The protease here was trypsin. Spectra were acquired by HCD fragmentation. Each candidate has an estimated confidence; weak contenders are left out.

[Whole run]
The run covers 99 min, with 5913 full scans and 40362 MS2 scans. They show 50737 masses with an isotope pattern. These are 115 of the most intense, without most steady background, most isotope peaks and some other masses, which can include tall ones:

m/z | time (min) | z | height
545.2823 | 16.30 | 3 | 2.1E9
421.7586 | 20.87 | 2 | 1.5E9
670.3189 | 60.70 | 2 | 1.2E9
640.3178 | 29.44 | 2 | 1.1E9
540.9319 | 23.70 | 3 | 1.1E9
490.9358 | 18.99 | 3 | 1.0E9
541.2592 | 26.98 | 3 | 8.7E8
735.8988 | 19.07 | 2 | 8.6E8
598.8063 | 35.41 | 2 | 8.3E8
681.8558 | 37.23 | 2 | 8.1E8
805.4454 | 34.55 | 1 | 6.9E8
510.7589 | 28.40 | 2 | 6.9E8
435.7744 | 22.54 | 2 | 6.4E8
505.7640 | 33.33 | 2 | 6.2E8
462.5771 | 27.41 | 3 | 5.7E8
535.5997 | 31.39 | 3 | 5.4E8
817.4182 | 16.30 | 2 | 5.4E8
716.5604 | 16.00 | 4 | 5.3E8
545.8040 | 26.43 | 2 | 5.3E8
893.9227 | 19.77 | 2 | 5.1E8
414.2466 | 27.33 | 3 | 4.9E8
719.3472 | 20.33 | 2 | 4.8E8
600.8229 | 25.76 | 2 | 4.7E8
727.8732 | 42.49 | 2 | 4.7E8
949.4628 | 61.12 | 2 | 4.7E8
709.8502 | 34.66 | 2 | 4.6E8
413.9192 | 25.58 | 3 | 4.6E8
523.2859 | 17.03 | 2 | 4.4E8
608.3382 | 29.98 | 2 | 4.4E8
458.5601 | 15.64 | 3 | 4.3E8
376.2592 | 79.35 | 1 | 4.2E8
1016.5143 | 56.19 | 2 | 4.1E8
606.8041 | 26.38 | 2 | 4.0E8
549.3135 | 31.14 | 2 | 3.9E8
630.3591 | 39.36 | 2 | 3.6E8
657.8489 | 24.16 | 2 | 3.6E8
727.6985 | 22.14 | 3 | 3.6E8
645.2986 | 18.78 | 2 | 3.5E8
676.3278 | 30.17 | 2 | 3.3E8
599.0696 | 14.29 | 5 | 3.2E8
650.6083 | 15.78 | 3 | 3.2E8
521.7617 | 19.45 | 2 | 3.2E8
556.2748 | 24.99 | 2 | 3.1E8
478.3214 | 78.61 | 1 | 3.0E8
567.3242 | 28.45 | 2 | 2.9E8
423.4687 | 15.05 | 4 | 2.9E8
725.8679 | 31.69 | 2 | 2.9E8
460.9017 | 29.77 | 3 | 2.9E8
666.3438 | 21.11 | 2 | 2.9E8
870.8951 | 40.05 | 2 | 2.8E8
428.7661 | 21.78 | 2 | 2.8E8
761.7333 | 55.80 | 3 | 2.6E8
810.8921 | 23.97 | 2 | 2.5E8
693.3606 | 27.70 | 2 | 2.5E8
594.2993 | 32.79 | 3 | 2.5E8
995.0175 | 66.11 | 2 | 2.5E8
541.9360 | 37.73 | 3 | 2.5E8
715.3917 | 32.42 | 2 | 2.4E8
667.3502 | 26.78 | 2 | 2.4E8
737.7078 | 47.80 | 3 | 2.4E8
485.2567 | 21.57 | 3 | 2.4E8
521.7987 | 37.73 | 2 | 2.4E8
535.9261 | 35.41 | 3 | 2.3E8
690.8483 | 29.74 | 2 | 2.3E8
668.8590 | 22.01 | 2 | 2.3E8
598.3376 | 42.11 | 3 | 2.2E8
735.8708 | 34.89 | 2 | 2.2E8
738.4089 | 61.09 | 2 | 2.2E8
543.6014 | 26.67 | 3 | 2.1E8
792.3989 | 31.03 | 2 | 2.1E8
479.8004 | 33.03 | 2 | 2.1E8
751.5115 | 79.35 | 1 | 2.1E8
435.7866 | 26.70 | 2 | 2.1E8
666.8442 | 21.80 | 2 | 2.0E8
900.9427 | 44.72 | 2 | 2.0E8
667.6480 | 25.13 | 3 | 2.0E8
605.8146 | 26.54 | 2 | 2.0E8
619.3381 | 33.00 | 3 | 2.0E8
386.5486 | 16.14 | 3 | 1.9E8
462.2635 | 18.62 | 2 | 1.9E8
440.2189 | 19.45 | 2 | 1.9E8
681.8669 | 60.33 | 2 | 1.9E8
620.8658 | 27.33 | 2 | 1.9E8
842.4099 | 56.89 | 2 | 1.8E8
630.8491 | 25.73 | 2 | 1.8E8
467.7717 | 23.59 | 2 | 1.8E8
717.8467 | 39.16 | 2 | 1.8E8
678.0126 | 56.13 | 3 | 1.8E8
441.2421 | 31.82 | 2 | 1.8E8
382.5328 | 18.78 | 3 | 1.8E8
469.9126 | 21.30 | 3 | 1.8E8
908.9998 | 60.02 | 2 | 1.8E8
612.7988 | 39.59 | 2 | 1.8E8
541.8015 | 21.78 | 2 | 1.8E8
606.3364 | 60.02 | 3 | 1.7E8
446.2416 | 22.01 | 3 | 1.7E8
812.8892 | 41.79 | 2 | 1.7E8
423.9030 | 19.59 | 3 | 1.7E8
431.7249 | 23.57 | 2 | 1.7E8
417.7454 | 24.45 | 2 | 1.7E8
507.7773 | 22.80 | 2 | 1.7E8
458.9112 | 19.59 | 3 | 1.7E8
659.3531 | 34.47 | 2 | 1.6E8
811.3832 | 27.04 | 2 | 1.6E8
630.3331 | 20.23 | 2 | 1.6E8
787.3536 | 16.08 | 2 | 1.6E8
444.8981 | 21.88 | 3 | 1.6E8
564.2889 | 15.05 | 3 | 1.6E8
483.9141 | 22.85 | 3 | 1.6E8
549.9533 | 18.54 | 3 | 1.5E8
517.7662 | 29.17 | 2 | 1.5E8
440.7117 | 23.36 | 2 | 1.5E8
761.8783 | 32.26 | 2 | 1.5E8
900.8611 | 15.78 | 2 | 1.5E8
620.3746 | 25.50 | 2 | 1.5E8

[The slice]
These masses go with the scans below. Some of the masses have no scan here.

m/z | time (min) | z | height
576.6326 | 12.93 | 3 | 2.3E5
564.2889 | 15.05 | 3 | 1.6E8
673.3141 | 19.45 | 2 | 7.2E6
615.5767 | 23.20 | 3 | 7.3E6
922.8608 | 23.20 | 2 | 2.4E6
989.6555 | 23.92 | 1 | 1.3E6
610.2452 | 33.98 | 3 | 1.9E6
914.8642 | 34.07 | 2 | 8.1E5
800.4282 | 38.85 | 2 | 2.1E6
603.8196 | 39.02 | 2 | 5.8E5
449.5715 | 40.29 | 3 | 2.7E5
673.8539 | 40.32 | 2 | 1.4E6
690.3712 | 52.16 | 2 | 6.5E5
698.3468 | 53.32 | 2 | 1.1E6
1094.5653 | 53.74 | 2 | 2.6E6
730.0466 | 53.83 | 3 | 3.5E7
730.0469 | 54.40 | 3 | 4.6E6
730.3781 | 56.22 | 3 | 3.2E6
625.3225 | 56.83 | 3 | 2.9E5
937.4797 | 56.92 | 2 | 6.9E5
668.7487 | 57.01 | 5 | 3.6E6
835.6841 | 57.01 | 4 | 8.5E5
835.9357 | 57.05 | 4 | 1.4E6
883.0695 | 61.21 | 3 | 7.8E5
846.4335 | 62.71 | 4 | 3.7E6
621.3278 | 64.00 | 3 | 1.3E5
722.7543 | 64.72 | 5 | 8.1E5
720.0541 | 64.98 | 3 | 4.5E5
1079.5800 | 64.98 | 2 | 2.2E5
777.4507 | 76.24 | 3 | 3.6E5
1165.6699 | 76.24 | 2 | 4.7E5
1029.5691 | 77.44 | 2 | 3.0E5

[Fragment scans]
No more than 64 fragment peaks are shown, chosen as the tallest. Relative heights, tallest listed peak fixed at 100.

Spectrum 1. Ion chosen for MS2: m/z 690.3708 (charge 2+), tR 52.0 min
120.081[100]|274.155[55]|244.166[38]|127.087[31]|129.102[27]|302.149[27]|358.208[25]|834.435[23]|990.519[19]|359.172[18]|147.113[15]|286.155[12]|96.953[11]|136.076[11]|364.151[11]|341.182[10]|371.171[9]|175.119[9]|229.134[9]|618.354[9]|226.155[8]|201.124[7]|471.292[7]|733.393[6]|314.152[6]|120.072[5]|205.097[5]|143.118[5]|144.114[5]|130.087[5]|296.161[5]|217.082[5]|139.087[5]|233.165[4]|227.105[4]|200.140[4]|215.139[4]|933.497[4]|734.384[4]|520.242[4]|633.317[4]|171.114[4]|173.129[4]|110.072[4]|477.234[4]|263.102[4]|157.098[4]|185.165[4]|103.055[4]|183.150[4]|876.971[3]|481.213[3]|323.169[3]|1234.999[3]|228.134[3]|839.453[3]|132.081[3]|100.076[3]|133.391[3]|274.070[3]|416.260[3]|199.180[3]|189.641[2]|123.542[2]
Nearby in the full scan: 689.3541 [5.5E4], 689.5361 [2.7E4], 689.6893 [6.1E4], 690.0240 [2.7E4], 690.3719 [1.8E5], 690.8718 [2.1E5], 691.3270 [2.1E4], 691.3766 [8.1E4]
Suggested sequence: KNFGVTDFINPK - high
Peaks accounted for:
y1: 147.11
y2: 244.17
y3: 358.21
y4: 471.29
y5: 618.35
y6: 733.39
y7: 834.44
y8: 933.50
y9: 990.52
y1-H2O: 129.10
y1-NH3: 130.09
y2-H2O: 226.16
y3-NH3: 341.18
internal-GV: 157.10
internal-VT-CO: 173.13
internal-IN-CO: 200.14
internal-VT: 201.12
internal-FG: 205.10
internal-TD: 217.08
internal-IN: 228.13
internal-DF: 263.10
internal-TDF: 364.15
internal-TDFI: 477.23
Imm-F: 120.08

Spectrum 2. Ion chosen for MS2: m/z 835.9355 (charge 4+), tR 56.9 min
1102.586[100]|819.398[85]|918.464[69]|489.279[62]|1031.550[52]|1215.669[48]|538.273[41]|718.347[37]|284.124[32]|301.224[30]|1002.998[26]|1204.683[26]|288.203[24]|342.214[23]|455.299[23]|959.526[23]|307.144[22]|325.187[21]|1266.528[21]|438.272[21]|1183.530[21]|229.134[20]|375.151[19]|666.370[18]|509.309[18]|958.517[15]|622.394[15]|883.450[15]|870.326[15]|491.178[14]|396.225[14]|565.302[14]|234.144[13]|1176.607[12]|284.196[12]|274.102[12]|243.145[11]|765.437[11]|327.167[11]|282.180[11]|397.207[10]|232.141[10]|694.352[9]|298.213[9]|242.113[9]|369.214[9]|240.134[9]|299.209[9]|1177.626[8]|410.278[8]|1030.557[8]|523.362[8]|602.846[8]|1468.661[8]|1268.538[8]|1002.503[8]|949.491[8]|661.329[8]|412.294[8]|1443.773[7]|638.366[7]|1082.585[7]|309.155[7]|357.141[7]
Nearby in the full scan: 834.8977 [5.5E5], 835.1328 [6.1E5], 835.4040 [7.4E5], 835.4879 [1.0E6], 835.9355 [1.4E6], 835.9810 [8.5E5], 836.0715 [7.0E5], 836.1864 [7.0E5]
Suggested sequence: EGVPTAVSHGLWLNIPDYDAPTQLVKPHER picked at isotope +1 - low
Peaks accounted for:
y4: 538.27
y5: 666.37
y6: 765.44
y10: 1204.68
y10++: 602.85
y11++: 638.37
y15++: 883.45

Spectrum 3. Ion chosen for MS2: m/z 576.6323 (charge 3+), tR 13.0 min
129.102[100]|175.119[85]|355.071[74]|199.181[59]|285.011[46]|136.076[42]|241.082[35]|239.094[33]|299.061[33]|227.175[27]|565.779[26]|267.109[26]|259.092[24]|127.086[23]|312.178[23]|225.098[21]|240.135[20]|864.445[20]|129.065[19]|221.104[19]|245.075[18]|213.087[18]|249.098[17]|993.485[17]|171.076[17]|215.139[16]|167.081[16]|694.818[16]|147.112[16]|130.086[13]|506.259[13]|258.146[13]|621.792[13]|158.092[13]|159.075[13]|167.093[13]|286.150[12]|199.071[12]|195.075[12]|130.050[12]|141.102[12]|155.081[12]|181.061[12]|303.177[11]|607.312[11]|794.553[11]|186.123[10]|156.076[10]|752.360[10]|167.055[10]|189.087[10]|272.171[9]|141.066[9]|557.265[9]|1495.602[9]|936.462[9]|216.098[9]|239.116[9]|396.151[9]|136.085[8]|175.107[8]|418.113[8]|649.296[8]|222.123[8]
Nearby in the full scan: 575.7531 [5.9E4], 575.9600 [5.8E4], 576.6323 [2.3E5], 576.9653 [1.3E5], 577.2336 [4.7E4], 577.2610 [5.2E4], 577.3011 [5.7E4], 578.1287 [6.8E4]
Suggested sequence: ILLEEHEKETH[Carbamidomethyl]HR - medium
Peaks accounted for:
y1: 175.12
y2: 312.18
y3: 506.26
y4: 607.31
y7: 993.49
y8++: 565.78
y10++: 694.82
b2: 227.18
b7: 864.45
y1-NH3: 158.09
y8-NH3++: 557.27
a2: 199.18
internal-EEH: 396.15

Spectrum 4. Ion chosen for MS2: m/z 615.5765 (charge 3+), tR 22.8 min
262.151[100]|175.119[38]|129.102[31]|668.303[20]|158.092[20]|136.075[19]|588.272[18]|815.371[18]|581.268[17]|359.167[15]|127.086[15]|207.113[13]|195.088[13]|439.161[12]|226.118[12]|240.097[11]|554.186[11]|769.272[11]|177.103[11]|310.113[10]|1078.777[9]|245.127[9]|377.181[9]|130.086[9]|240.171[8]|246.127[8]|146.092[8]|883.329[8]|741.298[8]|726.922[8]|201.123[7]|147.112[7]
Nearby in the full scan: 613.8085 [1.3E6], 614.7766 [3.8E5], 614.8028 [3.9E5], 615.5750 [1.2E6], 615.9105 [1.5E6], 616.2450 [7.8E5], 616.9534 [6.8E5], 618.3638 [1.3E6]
Suggested sequence: HGDEDTNNM[Oxidation]FSGFDSR - high
Peaks accounted for:
y1: 175.12
y2: 262.15
y3: 377.18
y5: 581.27
y6: 668.30
y7: 815.37
b2: 195.09
b3: 310.11
b4: 439.16
b5: 554.19
b7: 769.27
b8: 883.33
y1-NH3: 158.09
y2-NH3: 245.13
y3-H2O: 359.17

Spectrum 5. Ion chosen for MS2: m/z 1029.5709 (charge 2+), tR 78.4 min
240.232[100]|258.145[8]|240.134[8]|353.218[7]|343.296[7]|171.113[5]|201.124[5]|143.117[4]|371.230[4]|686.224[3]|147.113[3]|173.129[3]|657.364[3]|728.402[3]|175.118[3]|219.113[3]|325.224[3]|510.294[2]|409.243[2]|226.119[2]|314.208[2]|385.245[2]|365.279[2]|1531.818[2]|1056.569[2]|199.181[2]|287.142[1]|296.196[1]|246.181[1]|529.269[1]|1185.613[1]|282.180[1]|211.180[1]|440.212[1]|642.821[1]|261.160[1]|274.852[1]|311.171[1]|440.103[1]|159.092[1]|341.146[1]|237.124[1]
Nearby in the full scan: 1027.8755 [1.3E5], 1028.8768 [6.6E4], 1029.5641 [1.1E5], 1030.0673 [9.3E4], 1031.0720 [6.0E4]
Suggested sequence: no confident match

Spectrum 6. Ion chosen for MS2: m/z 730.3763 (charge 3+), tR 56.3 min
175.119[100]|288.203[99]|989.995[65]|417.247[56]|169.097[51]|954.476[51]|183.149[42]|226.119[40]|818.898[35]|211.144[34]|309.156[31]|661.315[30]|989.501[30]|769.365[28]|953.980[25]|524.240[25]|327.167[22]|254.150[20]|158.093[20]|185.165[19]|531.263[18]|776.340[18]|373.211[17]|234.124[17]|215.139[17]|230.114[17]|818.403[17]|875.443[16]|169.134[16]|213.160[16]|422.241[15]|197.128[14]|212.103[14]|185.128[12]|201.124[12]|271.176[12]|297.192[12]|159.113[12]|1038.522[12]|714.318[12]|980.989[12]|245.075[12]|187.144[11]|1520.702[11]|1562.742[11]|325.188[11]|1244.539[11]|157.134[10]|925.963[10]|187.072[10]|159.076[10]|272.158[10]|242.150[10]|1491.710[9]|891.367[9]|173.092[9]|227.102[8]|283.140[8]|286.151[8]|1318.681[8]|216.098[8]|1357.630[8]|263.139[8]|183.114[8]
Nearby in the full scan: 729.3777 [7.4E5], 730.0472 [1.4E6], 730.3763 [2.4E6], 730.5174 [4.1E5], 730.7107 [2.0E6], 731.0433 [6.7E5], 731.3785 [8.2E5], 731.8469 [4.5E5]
Suggested sequence: LPAGTIVYLVN[Deamidated]RDDEDELR - high
Peaks accounted for:
y1: 175.12
y2: 288.20
y3: 417.25
y5: 661.32
y6: 776.34
y7: 891.37
y8++: 524.24
y12++: 769.37
y13++: 818.90
y14++: 875.44
y15++: 925.96
y16++: 954.48
y17++: 990.00
y18++: 1038.52
b2: 211.14
y1-NH3: 158.09
y2-NH3: 271.18
y10-NH3: 1244.54
y11-NH3: 1357.63
y12-NH3: 1520.70
y17-H2O++: 980.99
b5-H2O: 422.24
a2: 183.15
internal-GT: 159.08
internal-PA: 169.10
internal-IV-CO: 185.17
internal-TI-CO: 187.14
internal-TI-H2O: 197.13
internal-AGT-H2O: 212.10
internal-IV: 213.16
internal-TI: 215.14
internal-PAG: 226.12
internal-AGT: 230.11
internal-DE: 245.08
internal-VY: 263.14
internal-PAGT: 327.17

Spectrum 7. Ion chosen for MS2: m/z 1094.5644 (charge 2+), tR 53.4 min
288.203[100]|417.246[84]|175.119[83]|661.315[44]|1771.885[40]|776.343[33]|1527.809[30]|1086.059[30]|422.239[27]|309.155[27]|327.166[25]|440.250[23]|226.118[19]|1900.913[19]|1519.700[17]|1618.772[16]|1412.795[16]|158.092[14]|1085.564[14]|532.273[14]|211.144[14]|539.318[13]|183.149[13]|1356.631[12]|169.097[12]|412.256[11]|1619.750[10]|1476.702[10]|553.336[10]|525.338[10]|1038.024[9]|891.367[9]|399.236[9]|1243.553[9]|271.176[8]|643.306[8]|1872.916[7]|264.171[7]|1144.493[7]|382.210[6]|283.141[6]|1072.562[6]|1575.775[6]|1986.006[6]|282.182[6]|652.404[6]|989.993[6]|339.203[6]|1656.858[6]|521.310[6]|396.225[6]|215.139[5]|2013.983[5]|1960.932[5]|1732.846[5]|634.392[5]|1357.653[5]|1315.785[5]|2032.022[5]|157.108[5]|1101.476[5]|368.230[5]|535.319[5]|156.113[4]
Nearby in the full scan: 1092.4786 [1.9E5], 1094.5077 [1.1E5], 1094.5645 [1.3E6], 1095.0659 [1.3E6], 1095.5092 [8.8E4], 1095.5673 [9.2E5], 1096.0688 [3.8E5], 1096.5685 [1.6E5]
Against scan 6, the neutral mass is about 0.99 Da lighter. Recurring here: scan 6's b2, y1, y2, y3, y5, y6 and y7. Shifted by that mass, divided by the ion's charge: scan 6's y18++ to 1038.02.
Suggested sequence: LPAGTIVYLVNRDDEDELR - high
Peaks accounted for:
y1: 175.12
y2: 288.20
y3: 417.25
y4: 532.27
y5: 661.32
y6: 776.34
y7: 891.37
y18++: 1038.02
b2: 211.14
b3: 282.18
b4: 339.20
b5: 440.25
b6: 553.34
b7: 652.40
b13: 1412.80
b14: 1527.81
b15: 1656.86
b16: 1771.89
b17: 1900.91
y1-H2O: 157.11
y1-NH3: 158.09
y2-NH3: 271.18
y3-H2O: 399.24
y5-H2O: 643.31
y9-NH3: 1144.49
y10-NH3: 1243.55
y11-NH3: 1356.63
y12-NH3: 1519.70
y13-NH3: 1618.77
b3-H2O: 264.17
b5-H2O: 422.24
b6-H2O: 535.32
b7-H2O: 634.39
a2: 183.15
a5: 412.26
a6: 525.34
parent-H2O++: 1085.56
parent-NH3++: 1086.06
internal-PA: 169.10
internal-TI: 215.14
internal-PAG: 226.12
internal-PAGT: 327.17
internal-PAGTIV: 539.32

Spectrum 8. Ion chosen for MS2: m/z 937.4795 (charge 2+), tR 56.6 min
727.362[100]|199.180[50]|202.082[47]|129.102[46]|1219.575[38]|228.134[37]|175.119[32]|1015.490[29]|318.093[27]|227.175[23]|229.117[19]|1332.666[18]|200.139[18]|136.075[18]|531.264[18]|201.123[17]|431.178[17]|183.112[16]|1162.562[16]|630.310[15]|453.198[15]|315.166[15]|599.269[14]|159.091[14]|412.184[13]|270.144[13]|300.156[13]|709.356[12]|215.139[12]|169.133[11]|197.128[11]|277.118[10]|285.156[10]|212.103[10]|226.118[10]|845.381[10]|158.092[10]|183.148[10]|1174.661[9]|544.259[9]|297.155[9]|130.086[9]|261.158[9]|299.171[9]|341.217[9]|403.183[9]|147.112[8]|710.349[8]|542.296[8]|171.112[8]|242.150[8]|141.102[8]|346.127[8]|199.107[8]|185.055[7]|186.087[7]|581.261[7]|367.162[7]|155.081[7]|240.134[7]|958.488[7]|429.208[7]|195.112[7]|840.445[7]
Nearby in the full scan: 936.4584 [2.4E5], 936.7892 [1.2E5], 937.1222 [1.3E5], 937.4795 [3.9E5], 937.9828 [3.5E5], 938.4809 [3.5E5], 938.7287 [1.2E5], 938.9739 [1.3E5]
Suggested sequence: SNLNLLGFGINAENNQR - high
Peaks accounted for:
y1: 175.12
y4: 531.26
y7: 845.38
y9: 1015.49
y10: 1162.56
y11: 1219.58
y12: 1332.67
b2: 202.08
b3: 315.17
b4: 429.21
b5: 542.30
y1-NH3: 158.09
b2-NH3: 185.06
b3-H2O: 297.16
b4-NH3: 412.18
internal-GIN: 285.16
internal-INA: 299.17
internal-LNL: 341.22

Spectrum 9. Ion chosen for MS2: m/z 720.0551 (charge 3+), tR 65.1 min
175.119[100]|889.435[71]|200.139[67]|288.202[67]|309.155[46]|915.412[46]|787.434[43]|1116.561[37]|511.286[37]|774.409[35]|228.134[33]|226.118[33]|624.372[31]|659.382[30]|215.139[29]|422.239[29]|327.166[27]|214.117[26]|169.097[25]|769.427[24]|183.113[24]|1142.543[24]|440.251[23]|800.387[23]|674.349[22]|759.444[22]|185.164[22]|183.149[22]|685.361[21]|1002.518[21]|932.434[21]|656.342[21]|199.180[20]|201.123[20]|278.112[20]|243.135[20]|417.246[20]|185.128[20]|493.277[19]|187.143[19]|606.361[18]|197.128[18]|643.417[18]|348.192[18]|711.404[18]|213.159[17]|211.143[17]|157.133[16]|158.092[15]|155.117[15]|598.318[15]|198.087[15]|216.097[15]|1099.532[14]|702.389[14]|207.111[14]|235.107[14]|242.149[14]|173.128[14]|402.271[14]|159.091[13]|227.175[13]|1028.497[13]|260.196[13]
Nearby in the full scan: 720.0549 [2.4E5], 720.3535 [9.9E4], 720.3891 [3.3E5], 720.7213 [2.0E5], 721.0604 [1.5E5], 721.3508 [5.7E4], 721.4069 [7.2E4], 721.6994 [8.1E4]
Suggested sequence: LPAGTIAYLVNRDDNKELR - fairly high
Peaks accounted for:
y1: 175.12
y2: 288.20
y3: 417.25
y5: 659.38
y6: 774.41
y7: 889.44
b2: 211.14
b5: 440.25
b7: 624.37
b8: 787.43
y1-NH3: 158.09
y9-NH3: 1142.54
b5-H2O: 422.24
b7-H2O: 606.36
b8-H2O: 769.43
a2: 183.15
a8: 759.44
internal-PAG: 226.12
internal-PAGT: 327.17
internal-IAY: 348.19
internal-PAGTIA: 511.29

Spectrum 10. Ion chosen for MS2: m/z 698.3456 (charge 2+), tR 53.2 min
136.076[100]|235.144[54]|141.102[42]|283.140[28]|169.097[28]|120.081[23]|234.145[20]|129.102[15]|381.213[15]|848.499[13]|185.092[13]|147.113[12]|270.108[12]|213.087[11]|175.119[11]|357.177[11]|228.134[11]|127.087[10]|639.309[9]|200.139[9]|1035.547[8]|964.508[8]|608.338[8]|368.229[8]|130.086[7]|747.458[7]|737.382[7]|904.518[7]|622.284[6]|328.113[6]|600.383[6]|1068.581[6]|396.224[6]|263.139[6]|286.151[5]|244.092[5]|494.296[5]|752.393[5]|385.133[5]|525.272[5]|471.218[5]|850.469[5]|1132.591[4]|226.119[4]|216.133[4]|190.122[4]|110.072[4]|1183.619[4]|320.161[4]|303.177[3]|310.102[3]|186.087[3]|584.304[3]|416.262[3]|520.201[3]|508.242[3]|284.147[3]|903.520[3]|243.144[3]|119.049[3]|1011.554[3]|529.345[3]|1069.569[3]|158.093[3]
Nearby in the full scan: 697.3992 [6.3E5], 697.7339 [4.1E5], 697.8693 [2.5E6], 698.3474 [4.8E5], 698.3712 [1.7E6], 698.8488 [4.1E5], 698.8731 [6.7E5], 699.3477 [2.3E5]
Suggested sequence: DPDGYTFALIQR - high
Peaks accounted for:
y1: 175.12
y2: 303.18
y3: 416.26
y4: 529.35
y5: 600.38
y6: 747.46
y7: 848.50
y8: 1011.55
y9: 1068.58
y10: 1183.62
b2: 213.09
b3: 328.11
b4: 385.13
y1-NH3: 158.09
y2-NH3: 286.15
b3-H2O: 310.10
a2: 185.09
internal-PDG: 270.11
internal-TFA: 320.16
Imm-F: 120.08
Imm-Y: 136.08
Probably co-isolated: YVPANLENIFSK (2+, m/z 697.87): y1 147.11, y2 234.15, b2 263.14, y3 381.21, y4 494.30, y5 608.34, y6 737.38, y7 850.47, y8 964.51, y9 1035.55

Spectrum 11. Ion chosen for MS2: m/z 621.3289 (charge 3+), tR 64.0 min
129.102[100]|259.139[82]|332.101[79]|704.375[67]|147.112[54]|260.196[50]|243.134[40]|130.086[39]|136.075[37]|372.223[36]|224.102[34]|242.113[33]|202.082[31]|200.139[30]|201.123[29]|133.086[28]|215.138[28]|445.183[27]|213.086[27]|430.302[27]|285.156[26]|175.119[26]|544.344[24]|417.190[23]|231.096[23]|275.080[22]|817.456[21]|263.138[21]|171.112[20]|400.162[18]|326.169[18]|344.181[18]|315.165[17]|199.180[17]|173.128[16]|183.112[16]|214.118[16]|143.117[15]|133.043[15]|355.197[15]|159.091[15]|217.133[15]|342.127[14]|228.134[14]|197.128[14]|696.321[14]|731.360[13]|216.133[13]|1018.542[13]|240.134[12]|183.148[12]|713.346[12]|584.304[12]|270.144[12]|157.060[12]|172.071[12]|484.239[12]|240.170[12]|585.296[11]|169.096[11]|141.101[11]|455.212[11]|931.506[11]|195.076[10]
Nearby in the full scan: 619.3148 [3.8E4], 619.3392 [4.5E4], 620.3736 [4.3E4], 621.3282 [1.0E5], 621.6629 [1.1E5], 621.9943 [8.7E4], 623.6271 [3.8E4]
Suggested sequence: SK[Carbamyl]IETELSNIC[Carbamidomethyl]NGILK - medium; alternatively [Carbamyl]-SKIETELSNIC[Carbamidomethyl]NGILK - very low
The peaks do not settle the modification site.
Peaks accounted for under the best match:
y1: 147.11
y2: 260.20
y4: 430.30
y5: 544.34
y6: 704.38
y7: 817.46
y8: 931.51
y9: 1018.54
b2: 259.14
b3: 372.22
b6: 731.36
y1-H2O: 129.10
y1-NH3: 130.09
y6-NH3++: 344.18
b2-NH3: 242.11
b3-NH3: 355.20
b4-NH3: 484.24
b5-H2O: 584.30
b6-H2O: 713.35
internal-NGI: 285.16
internal-LSN: 315.17
internal-C[Carbamidomethyl]NG: 332.10
internal-IC[Carbamidomethyl]NG: 445.18
Imm-C(cam): 133.04

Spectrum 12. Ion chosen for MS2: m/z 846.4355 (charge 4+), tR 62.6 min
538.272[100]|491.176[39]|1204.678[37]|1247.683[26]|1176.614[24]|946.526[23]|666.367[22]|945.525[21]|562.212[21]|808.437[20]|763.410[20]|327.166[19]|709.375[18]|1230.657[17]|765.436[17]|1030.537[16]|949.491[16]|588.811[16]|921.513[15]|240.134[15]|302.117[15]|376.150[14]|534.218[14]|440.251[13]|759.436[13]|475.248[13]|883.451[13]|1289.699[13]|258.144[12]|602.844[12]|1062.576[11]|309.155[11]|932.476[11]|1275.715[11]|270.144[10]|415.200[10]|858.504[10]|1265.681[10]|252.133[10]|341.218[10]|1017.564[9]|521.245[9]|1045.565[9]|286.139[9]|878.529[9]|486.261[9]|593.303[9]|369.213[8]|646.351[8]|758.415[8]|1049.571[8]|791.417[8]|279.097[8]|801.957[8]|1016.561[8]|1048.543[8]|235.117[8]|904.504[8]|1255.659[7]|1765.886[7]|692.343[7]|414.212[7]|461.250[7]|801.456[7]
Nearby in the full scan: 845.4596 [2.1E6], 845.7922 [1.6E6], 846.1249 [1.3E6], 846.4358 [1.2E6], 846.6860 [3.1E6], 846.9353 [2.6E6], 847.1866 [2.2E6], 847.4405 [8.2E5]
Suggested sequence: no peptide assigned

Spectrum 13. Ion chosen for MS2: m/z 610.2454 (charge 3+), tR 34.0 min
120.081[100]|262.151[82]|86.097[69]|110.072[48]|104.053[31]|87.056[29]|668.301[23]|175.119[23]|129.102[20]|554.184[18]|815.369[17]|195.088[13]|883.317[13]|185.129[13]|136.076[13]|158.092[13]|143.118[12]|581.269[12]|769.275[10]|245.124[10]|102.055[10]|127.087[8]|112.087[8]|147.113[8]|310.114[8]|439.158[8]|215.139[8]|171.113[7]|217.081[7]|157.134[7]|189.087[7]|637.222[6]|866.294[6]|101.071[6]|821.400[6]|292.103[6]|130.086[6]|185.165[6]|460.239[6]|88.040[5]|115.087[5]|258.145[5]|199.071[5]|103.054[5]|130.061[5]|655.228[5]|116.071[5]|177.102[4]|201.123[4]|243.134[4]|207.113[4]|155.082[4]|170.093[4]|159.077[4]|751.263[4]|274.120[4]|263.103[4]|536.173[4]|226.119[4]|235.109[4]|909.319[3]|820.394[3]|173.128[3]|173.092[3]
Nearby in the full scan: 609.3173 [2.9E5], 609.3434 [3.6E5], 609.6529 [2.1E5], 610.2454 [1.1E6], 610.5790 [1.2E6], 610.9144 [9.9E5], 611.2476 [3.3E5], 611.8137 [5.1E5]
Relative to scan 4, this peptide measures about 15.99 Da lighter. Shared peaks include that scan's b5, b7, b8, y1, y2, y5, y6 and y7.
Suggested sequence: HGDEDTNNMFSGFDSR - high
Peaks accounted for:
y1: 175.12
y2: 262.15
y5: 581.27
y6: 668.30
y7: 815.37
b2: 195.09
b3: 310.11
b4: 439.16
b5: 554.18
b6: 655.23
b7: 769.28
b8: 883.32
y1-NH3: 158.09
y2-NH3: 245.12
b3-H2O: 292.10
b5-H2O: 536.17
b6-H2O: 637.22
b7-H2O: 751.26
b8-NH3: 866.29
internal-DT-CO: 189.09
internal-DT-H2O: 199.07
internal-FS-CO: 207.11
internal-DT: 217.08
internal-FS: 235.11
internal-FD: 263.10
Imm-N: 87.06
Imm-D: 88.04
Imm-E: 102.06
Imm-M: 104.05
Imm-H: 110.07
Imm-R-NH3: 112.09
Imm-F: 120.08

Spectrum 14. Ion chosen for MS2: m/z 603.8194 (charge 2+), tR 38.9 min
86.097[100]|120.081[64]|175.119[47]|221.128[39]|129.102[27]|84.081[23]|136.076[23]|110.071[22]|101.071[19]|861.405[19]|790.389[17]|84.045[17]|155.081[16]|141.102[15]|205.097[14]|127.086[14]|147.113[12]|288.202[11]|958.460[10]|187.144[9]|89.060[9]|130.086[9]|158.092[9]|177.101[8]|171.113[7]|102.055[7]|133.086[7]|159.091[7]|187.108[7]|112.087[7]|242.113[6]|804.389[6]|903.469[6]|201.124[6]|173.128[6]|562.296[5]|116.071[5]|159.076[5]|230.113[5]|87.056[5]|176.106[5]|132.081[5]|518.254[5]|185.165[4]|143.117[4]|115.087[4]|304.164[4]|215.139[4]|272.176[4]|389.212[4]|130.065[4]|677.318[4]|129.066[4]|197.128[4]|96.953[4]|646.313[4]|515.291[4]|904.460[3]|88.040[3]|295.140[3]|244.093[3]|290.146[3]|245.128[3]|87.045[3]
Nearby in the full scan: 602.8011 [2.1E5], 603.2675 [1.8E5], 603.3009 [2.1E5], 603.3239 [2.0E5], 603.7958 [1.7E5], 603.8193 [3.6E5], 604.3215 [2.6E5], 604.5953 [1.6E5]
Suggested sequence: FGVIGC[Propionamide]AEIAR - very low
Peaks accounted for:
y1: 175.12
y7: 790.39
y8: 903.47
b2: 205.10
b3: 304.16
y1-NH3: 158.09
a2: 177.10
Imm-E-H2O: 84.05
Imm-L/I: 86.10
Imm-E: 102.06
Imm-R-NH3: 112.09
Imm-F: 120.08

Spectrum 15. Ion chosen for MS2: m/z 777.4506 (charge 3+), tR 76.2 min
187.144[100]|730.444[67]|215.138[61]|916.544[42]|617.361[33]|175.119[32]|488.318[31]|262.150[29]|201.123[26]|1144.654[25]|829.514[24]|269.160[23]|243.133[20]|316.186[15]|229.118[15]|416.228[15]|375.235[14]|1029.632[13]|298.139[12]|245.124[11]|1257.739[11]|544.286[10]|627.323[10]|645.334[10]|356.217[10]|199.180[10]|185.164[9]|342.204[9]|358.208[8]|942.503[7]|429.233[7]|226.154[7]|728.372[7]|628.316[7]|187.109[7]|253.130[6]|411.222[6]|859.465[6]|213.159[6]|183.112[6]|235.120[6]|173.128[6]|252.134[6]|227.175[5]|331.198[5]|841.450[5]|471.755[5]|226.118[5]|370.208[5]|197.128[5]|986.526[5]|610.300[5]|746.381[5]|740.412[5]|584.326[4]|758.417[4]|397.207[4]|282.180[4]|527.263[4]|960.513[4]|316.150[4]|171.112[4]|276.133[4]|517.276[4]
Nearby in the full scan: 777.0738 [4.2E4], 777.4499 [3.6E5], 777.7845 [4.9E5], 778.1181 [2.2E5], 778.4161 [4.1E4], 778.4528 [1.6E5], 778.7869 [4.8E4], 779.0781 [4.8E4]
Suggested sequence: TITPK[Carbamyl]FQTLIDLSVIEILSR - fairly high
Peaks accounted for:
y1: 175.12
y2: 262.15
y3: 375.24
y4: 488.32
y5: 617.36
y6: 730.44
y7: 829.51
y8: 916.54
y9: 1029.63
y10: 1144.65
y11: 1257.74
b2: 215.14
b3: 316.19
b7: 859.47
b8: 960.51
y2-NH3: 245.12
y3-NH3: 358.21
b2-H2O: 197.13
b7-H2O: 841.45
b8-H2O: 942.50
b8-H2O++: 471.76
a2: 187.14
internal-LS-CO: 173.13
internal-LS-H2O: 183.11
internal-VI-CO: 185.16
internal-SV: 187.11
internal-LI-CO: 199.18
internal-LS: 201.12
internal-VI: 213.16
internal-LI: 227.18
internal-ID: 229.12
internal-IE: 243.13
internal-PK[Carbamyl]: 269.16
internal-FQ: 276.13
internal-DLS-H2O: 298.14
internal-DLS: 316.15
internal-LID: 342.20
internal-IEI: 356.22
internal-TPK[Carbamyl]: 370.21
internal-PK[Carbamyl]F: 416.23
internal-IDLS: 429.23
internal-TPK[Carbamyl]F: 517.28
internal-PK[Carbamyl]FQ: 544.29
internal-PK[Carbamyl]FQT: 645.33
internal-PK[Carbamyl]FQTL: 758.42

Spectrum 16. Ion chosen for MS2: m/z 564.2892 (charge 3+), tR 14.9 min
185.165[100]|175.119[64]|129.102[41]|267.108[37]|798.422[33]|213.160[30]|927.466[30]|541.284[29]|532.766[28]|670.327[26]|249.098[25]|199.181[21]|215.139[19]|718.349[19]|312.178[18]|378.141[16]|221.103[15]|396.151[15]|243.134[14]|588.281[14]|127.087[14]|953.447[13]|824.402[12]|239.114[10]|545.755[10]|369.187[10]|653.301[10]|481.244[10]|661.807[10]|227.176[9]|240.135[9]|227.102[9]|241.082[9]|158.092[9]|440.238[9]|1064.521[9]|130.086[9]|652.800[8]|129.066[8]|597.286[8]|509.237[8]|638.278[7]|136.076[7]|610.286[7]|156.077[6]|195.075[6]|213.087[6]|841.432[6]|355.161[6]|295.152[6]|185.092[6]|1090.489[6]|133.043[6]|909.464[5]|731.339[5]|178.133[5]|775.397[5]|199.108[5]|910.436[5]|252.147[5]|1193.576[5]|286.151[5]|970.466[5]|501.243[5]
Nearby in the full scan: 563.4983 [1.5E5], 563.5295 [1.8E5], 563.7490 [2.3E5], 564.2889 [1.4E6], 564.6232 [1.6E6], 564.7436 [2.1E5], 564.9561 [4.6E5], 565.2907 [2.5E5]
Suggested sequence: no confident match

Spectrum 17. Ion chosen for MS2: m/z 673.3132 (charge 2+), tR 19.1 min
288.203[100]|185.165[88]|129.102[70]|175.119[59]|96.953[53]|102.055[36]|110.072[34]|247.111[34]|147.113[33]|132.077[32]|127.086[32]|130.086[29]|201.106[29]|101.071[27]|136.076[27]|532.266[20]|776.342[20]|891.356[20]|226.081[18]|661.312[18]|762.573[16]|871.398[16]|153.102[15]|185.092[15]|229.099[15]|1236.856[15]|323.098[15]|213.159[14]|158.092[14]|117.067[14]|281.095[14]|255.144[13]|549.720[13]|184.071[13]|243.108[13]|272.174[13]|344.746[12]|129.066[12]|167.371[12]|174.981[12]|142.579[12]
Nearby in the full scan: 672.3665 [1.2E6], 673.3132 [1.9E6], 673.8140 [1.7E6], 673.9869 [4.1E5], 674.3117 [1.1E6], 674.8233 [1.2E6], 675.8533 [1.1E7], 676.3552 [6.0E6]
Suggested sequence: LVNQDDEEDLR - high
Peaks accounted for:
y1: 175.12
y2: 288.20
y4: 532.27
y5: 661.31
y6: 776.34
y7: 891.36
b2: 213.16
y1-NH3: 158.09
a2: 185.17
Imm-Q: 101.07
Imm-E: 102.06

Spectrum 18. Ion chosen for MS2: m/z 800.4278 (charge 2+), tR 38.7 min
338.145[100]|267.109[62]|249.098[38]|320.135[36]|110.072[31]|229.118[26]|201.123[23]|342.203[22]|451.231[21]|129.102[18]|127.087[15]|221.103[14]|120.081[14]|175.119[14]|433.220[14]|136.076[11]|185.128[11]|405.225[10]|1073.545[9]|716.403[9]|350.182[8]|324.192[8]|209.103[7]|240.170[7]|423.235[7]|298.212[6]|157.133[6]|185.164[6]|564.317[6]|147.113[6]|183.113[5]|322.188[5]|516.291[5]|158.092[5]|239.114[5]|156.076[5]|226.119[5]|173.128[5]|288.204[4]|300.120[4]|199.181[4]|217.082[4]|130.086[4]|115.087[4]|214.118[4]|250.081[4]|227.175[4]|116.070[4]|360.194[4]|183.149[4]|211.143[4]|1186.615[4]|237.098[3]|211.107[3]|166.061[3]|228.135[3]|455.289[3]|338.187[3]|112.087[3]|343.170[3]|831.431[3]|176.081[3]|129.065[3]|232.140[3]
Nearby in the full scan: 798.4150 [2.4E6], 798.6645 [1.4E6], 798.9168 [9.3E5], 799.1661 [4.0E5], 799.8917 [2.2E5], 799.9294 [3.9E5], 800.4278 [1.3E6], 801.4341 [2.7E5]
Suggested sequence: EVIAINQDSLGVQGR picked at isotope +1 - high
Peaks accounted for:
y1: 175.12
y2: 232.14
y3: 360.19
y5: 516.29
y7: 716.40
y8: 831.43
y11: 1186.62
b2: 229.12
b3: 342.20
y1-NH3: 158.09
y3-NH3: 343.17
b2-H2O: 211.11
b3-H2O: 324.19
a2: 201.12
internal-IAI: 298.21
Imm-R-NH3: 112.09

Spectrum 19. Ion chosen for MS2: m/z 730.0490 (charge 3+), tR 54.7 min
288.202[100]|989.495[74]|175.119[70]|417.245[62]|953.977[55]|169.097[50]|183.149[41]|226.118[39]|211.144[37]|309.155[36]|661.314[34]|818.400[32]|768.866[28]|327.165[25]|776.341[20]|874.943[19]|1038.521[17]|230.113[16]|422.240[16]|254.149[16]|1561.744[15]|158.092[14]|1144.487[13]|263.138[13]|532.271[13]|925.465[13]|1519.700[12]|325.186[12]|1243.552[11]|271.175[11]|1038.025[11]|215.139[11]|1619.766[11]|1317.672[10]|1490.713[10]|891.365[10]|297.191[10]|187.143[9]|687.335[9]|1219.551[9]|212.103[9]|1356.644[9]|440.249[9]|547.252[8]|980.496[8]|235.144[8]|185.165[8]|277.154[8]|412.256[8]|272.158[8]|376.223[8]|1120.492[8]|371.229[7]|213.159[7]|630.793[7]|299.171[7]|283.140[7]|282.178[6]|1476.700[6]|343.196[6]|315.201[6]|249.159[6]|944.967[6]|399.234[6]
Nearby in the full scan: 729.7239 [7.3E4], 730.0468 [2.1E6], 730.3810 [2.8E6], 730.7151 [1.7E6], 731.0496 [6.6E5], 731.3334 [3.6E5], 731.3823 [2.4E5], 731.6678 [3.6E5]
Same neutral mass as scan 7, in a different charge state. Recurring here: that scan's y1, y2, y3, y4, y5, y6, y7 and y18++.
Suggested sequence: LPAGTIVYLVNRDDEDELR - high
Peaks accounted for:
y1: 175.12
y2: 288.20
y3: 417.25
y4: 532.27
y5: 661.31
y6: 776.34
y7: 891.37
y10++: 630.79
y11++: 687.34
y12++: 768.87
y13++: 818.40
y14++: 874.94
y15++: 925.47
y16++: 953.98
y17++: 989.50
y18++: 1038.03
b2: 211.14
b3: 282.18
b5: 440.25
y1-NH3: 158.09
y2-NH3: 271.18
y3-H2O: 399.23
y9-NH3: 1144.49
y10-NH3: 1243.55
y11-NH3: 1356.64
y12-NH3: 1519.70
y16-H2O++: 944.97
y17-H2O++: 980.50
b5-H2O: 422.24
a2: 183.15
a5: 412.26
internal-PA: 169.10
internal-IV-CO: 185.17
internal-TI-CO: 187.14
internal-AGT-H2O: 212.10
internal-IV: 213.16
internal-TI: 215.14
internal-PAG: 226.12
internal-AGT: 230.11
internal-VY-CO: 235.14
internal-YL-CO: 249.16
internal-GTI-H2O: 254.15
internal-VY: 263.14
internal-GTI: 272.16
internal-YL: 277.15
internal-PAGT: 327.17
internal-AGTI: 343.20
internal-GTIV: 371.23
internal-IVY: 376.22
y18++ 13C: 1038.52

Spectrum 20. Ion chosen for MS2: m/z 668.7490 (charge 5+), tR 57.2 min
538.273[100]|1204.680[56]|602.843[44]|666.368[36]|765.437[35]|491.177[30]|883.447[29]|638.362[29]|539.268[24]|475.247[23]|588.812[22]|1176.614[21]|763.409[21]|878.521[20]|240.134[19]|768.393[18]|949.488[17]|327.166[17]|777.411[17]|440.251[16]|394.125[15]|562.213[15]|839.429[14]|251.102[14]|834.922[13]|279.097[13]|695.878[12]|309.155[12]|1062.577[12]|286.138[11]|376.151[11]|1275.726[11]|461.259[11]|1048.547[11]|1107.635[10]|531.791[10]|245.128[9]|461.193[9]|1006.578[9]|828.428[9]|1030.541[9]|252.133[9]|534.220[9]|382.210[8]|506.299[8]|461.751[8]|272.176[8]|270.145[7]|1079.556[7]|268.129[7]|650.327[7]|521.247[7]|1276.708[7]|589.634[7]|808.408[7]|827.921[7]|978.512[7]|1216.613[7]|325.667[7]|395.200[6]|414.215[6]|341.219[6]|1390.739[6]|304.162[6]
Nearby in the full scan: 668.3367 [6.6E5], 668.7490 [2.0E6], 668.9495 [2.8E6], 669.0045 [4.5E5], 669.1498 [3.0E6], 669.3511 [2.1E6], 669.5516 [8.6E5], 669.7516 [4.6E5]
Suggested sequence: EGVPTAVSHGLWLNIPDYDAPTQLVKPHER - high
Peaks accounted for:
y2: 304.16
y4: 538.27
y5: 666.37
y6: 765.44
y7: 878.52
y8: 1006.58
y9: 1107.64
y10: 1204.68
y10++: 602.84
y11: 1275.73
y11++: 638.36
y12: 1390.74
y12++: 695.88
y13++: 777.41
y14++: 834.92
y15++: 883.45
b3: 286.14
b11: 1048.55
y4-NH3: 521.25
y13-H2O++: 768.39
b3-H2O: 268.13
b11-H2O: 1030.54
b12-H2O: 1216.61
internal-DY-CO: 251.10
internal-PTA-H2O: 252.13
internal-PTA: 270.15
internal-DY: 279.10
internal-PTQ-H2O: 309.16
internal-PTQ: 327.17
internal-LNI: 341.22
internal-PDY: 376.15
internal-DYD: 394.13
internal-WLN: 414.22
internal-PTQL: 440.25
internal-PDYD: 491.18
internal-PDYDA: 562.21

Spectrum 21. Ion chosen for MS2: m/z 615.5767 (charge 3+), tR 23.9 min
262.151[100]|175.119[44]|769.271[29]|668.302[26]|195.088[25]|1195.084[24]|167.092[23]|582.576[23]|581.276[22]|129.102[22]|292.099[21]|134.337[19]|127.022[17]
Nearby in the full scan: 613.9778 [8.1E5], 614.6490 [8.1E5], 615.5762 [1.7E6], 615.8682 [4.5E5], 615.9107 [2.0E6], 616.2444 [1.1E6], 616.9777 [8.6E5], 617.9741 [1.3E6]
Same precursor as scan 4. Shared peaks include that scan's b2, b7, y1, y2, y5 and y6.
Suggested sequence: HGDEDTNNM[Oxidation]FSGFDSR - fairly high
Peaks accounted for:
y1: 175.12
y2: 262.15
y5: 581.28
y6: 668.30
b2: 195.09
b7: 769.27
a2: 167.09

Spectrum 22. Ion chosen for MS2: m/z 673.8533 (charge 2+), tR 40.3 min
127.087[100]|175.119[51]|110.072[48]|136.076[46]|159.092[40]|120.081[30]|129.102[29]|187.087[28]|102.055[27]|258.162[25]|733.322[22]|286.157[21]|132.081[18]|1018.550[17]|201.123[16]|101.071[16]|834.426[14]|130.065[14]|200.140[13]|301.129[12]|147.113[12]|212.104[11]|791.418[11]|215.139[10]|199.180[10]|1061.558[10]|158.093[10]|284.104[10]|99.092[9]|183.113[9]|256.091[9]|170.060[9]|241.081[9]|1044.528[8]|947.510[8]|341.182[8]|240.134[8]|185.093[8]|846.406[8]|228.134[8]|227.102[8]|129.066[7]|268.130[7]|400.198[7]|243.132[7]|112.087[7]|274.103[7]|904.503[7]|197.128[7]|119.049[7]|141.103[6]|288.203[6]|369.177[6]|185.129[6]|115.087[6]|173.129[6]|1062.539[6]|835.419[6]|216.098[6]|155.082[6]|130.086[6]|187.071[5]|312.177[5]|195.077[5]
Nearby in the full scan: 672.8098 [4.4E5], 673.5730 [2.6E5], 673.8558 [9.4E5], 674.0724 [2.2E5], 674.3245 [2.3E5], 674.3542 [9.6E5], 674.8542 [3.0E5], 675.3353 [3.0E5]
Suggested sequence: VWNLTNC[Carbamidomethyl]K[Carbamyl]LR - fairly high
Peaks accounted for:
y1: 175.12
y2: 288.20
y6: 834.43
y7: 947.51
y8: 1061.56
b2: 286.16
b3: 400.20
y1-NH3: 158.09
y8-NH3: 1044.53
a2: 258.16
Imm-R-NH3: 112.09
Imm-W: 159.09

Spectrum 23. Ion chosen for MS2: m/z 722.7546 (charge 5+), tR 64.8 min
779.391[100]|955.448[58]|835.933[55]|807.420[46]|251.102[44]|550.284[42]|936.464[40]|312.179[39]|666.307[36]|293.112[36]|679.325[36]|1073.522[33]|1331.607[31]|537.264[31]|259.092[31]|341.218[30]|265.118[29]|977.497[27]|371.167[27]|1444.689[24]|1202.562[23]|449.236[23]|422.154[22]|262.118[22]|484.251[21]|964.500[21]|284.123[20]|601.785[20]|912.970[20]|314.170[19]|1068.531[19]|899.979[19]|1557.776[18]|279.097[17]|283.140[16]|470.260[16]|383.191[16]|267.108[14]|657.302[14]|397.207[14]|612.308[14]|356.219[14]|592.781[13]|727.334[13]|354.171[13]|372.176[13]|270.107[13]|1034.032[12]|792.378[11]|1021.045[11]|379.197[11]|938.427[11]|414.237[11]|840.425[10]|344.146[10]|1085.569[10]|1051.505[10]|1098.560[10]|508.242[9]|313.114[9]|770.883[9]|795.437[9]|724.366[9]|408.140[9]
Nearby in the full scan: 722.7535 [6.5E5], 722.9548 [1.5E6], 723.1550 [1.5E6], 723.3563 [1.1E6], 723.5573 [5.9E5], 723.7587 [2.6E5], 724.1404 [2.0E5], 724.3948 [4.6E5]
Suggested sequence: none found

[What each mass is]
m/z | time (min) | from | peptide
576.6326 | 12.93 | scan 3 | ILLEEHEKETH[Carbamidomethyl]HR (uncertain)
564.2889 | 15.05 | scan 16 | no label
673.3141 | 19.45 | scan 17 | LVNQDDEEDLR
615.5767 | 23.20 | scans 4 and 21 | HGDEDTNNM[Oxidation]FSGFDSR
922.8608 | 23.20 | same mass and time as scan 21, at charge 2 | HGDEDTNNM[Oxidation]FSGFDSR
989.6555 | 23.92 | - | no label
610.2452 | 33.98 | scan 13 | HGDEDTNNMFSGFDSR
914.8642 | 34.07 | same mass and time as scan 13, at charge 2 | HGDEDTNNMFSGFDSR
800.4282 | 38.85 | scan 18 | EVIAINQDSLGVQGR picked at isotope +1
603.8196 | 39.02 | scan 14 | FGVIGC[Propionamide]AEIAR (only a guess)
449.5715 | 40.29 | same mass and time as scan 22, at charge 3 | VWNLTNC[Carbamidomethyl]K[Carbamyl]LR
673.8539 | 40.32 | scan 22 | VWNLTNC[Carbamidomethyl]K[Carbamyl]LR
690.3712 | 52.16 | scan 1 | KNFGVTDFINPK
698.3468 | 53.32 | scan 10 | DPDGYTFALIQR
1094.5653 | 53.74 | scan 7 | LPAGTIVYLVNRDDEDELR
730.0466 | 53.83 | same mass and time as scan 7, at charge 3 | LPAGTIVYLVNRDDEDELR
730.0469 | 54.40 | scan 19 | LPAGTIVYLVNRDDEDELR
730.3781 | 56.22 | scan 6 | LPAGTIVYLVN[Deamidated]RDDEDELR
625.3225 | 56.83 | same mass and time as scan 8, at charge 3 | SNLNLLGFGINAENNQR
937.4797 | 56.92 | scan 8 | SNLNLLGFGINAENNQR
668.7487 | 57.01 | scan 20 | EGVPTAVSHGLWLNIPDYDAPTQLVKPHER
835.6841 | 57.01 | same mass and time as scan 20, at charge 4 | EGVPTAVSHGLWLNIPDYDAPTQLVKPHER
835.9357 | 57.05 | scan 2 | EGVPTAVSHGLWLNIPDYDAPTQLVKPHER picked at isotope +1 (uncertain)
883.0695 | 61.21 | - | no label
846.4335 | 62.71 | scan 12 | no label
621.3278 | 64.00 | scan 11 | SK[Carbamyl]IETELSNIC[Carbamidomethyl]NGILK (site uncertain)
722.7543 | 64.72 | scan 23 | no label
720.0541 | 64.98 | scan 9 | LPAGTIAYLVNRDDNKELR
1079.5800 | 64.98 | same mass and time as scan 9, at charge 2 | LPAGTIAYLVNRDDNKELR
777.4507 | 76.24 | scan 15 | TITPK[Carbamyl]FQTLIDLSVIEILSR
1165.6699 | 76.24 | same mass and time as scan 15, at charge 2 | TITPK[Carbamyl]FQTLIDLSVIEILSR
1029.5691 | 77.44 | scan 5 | no label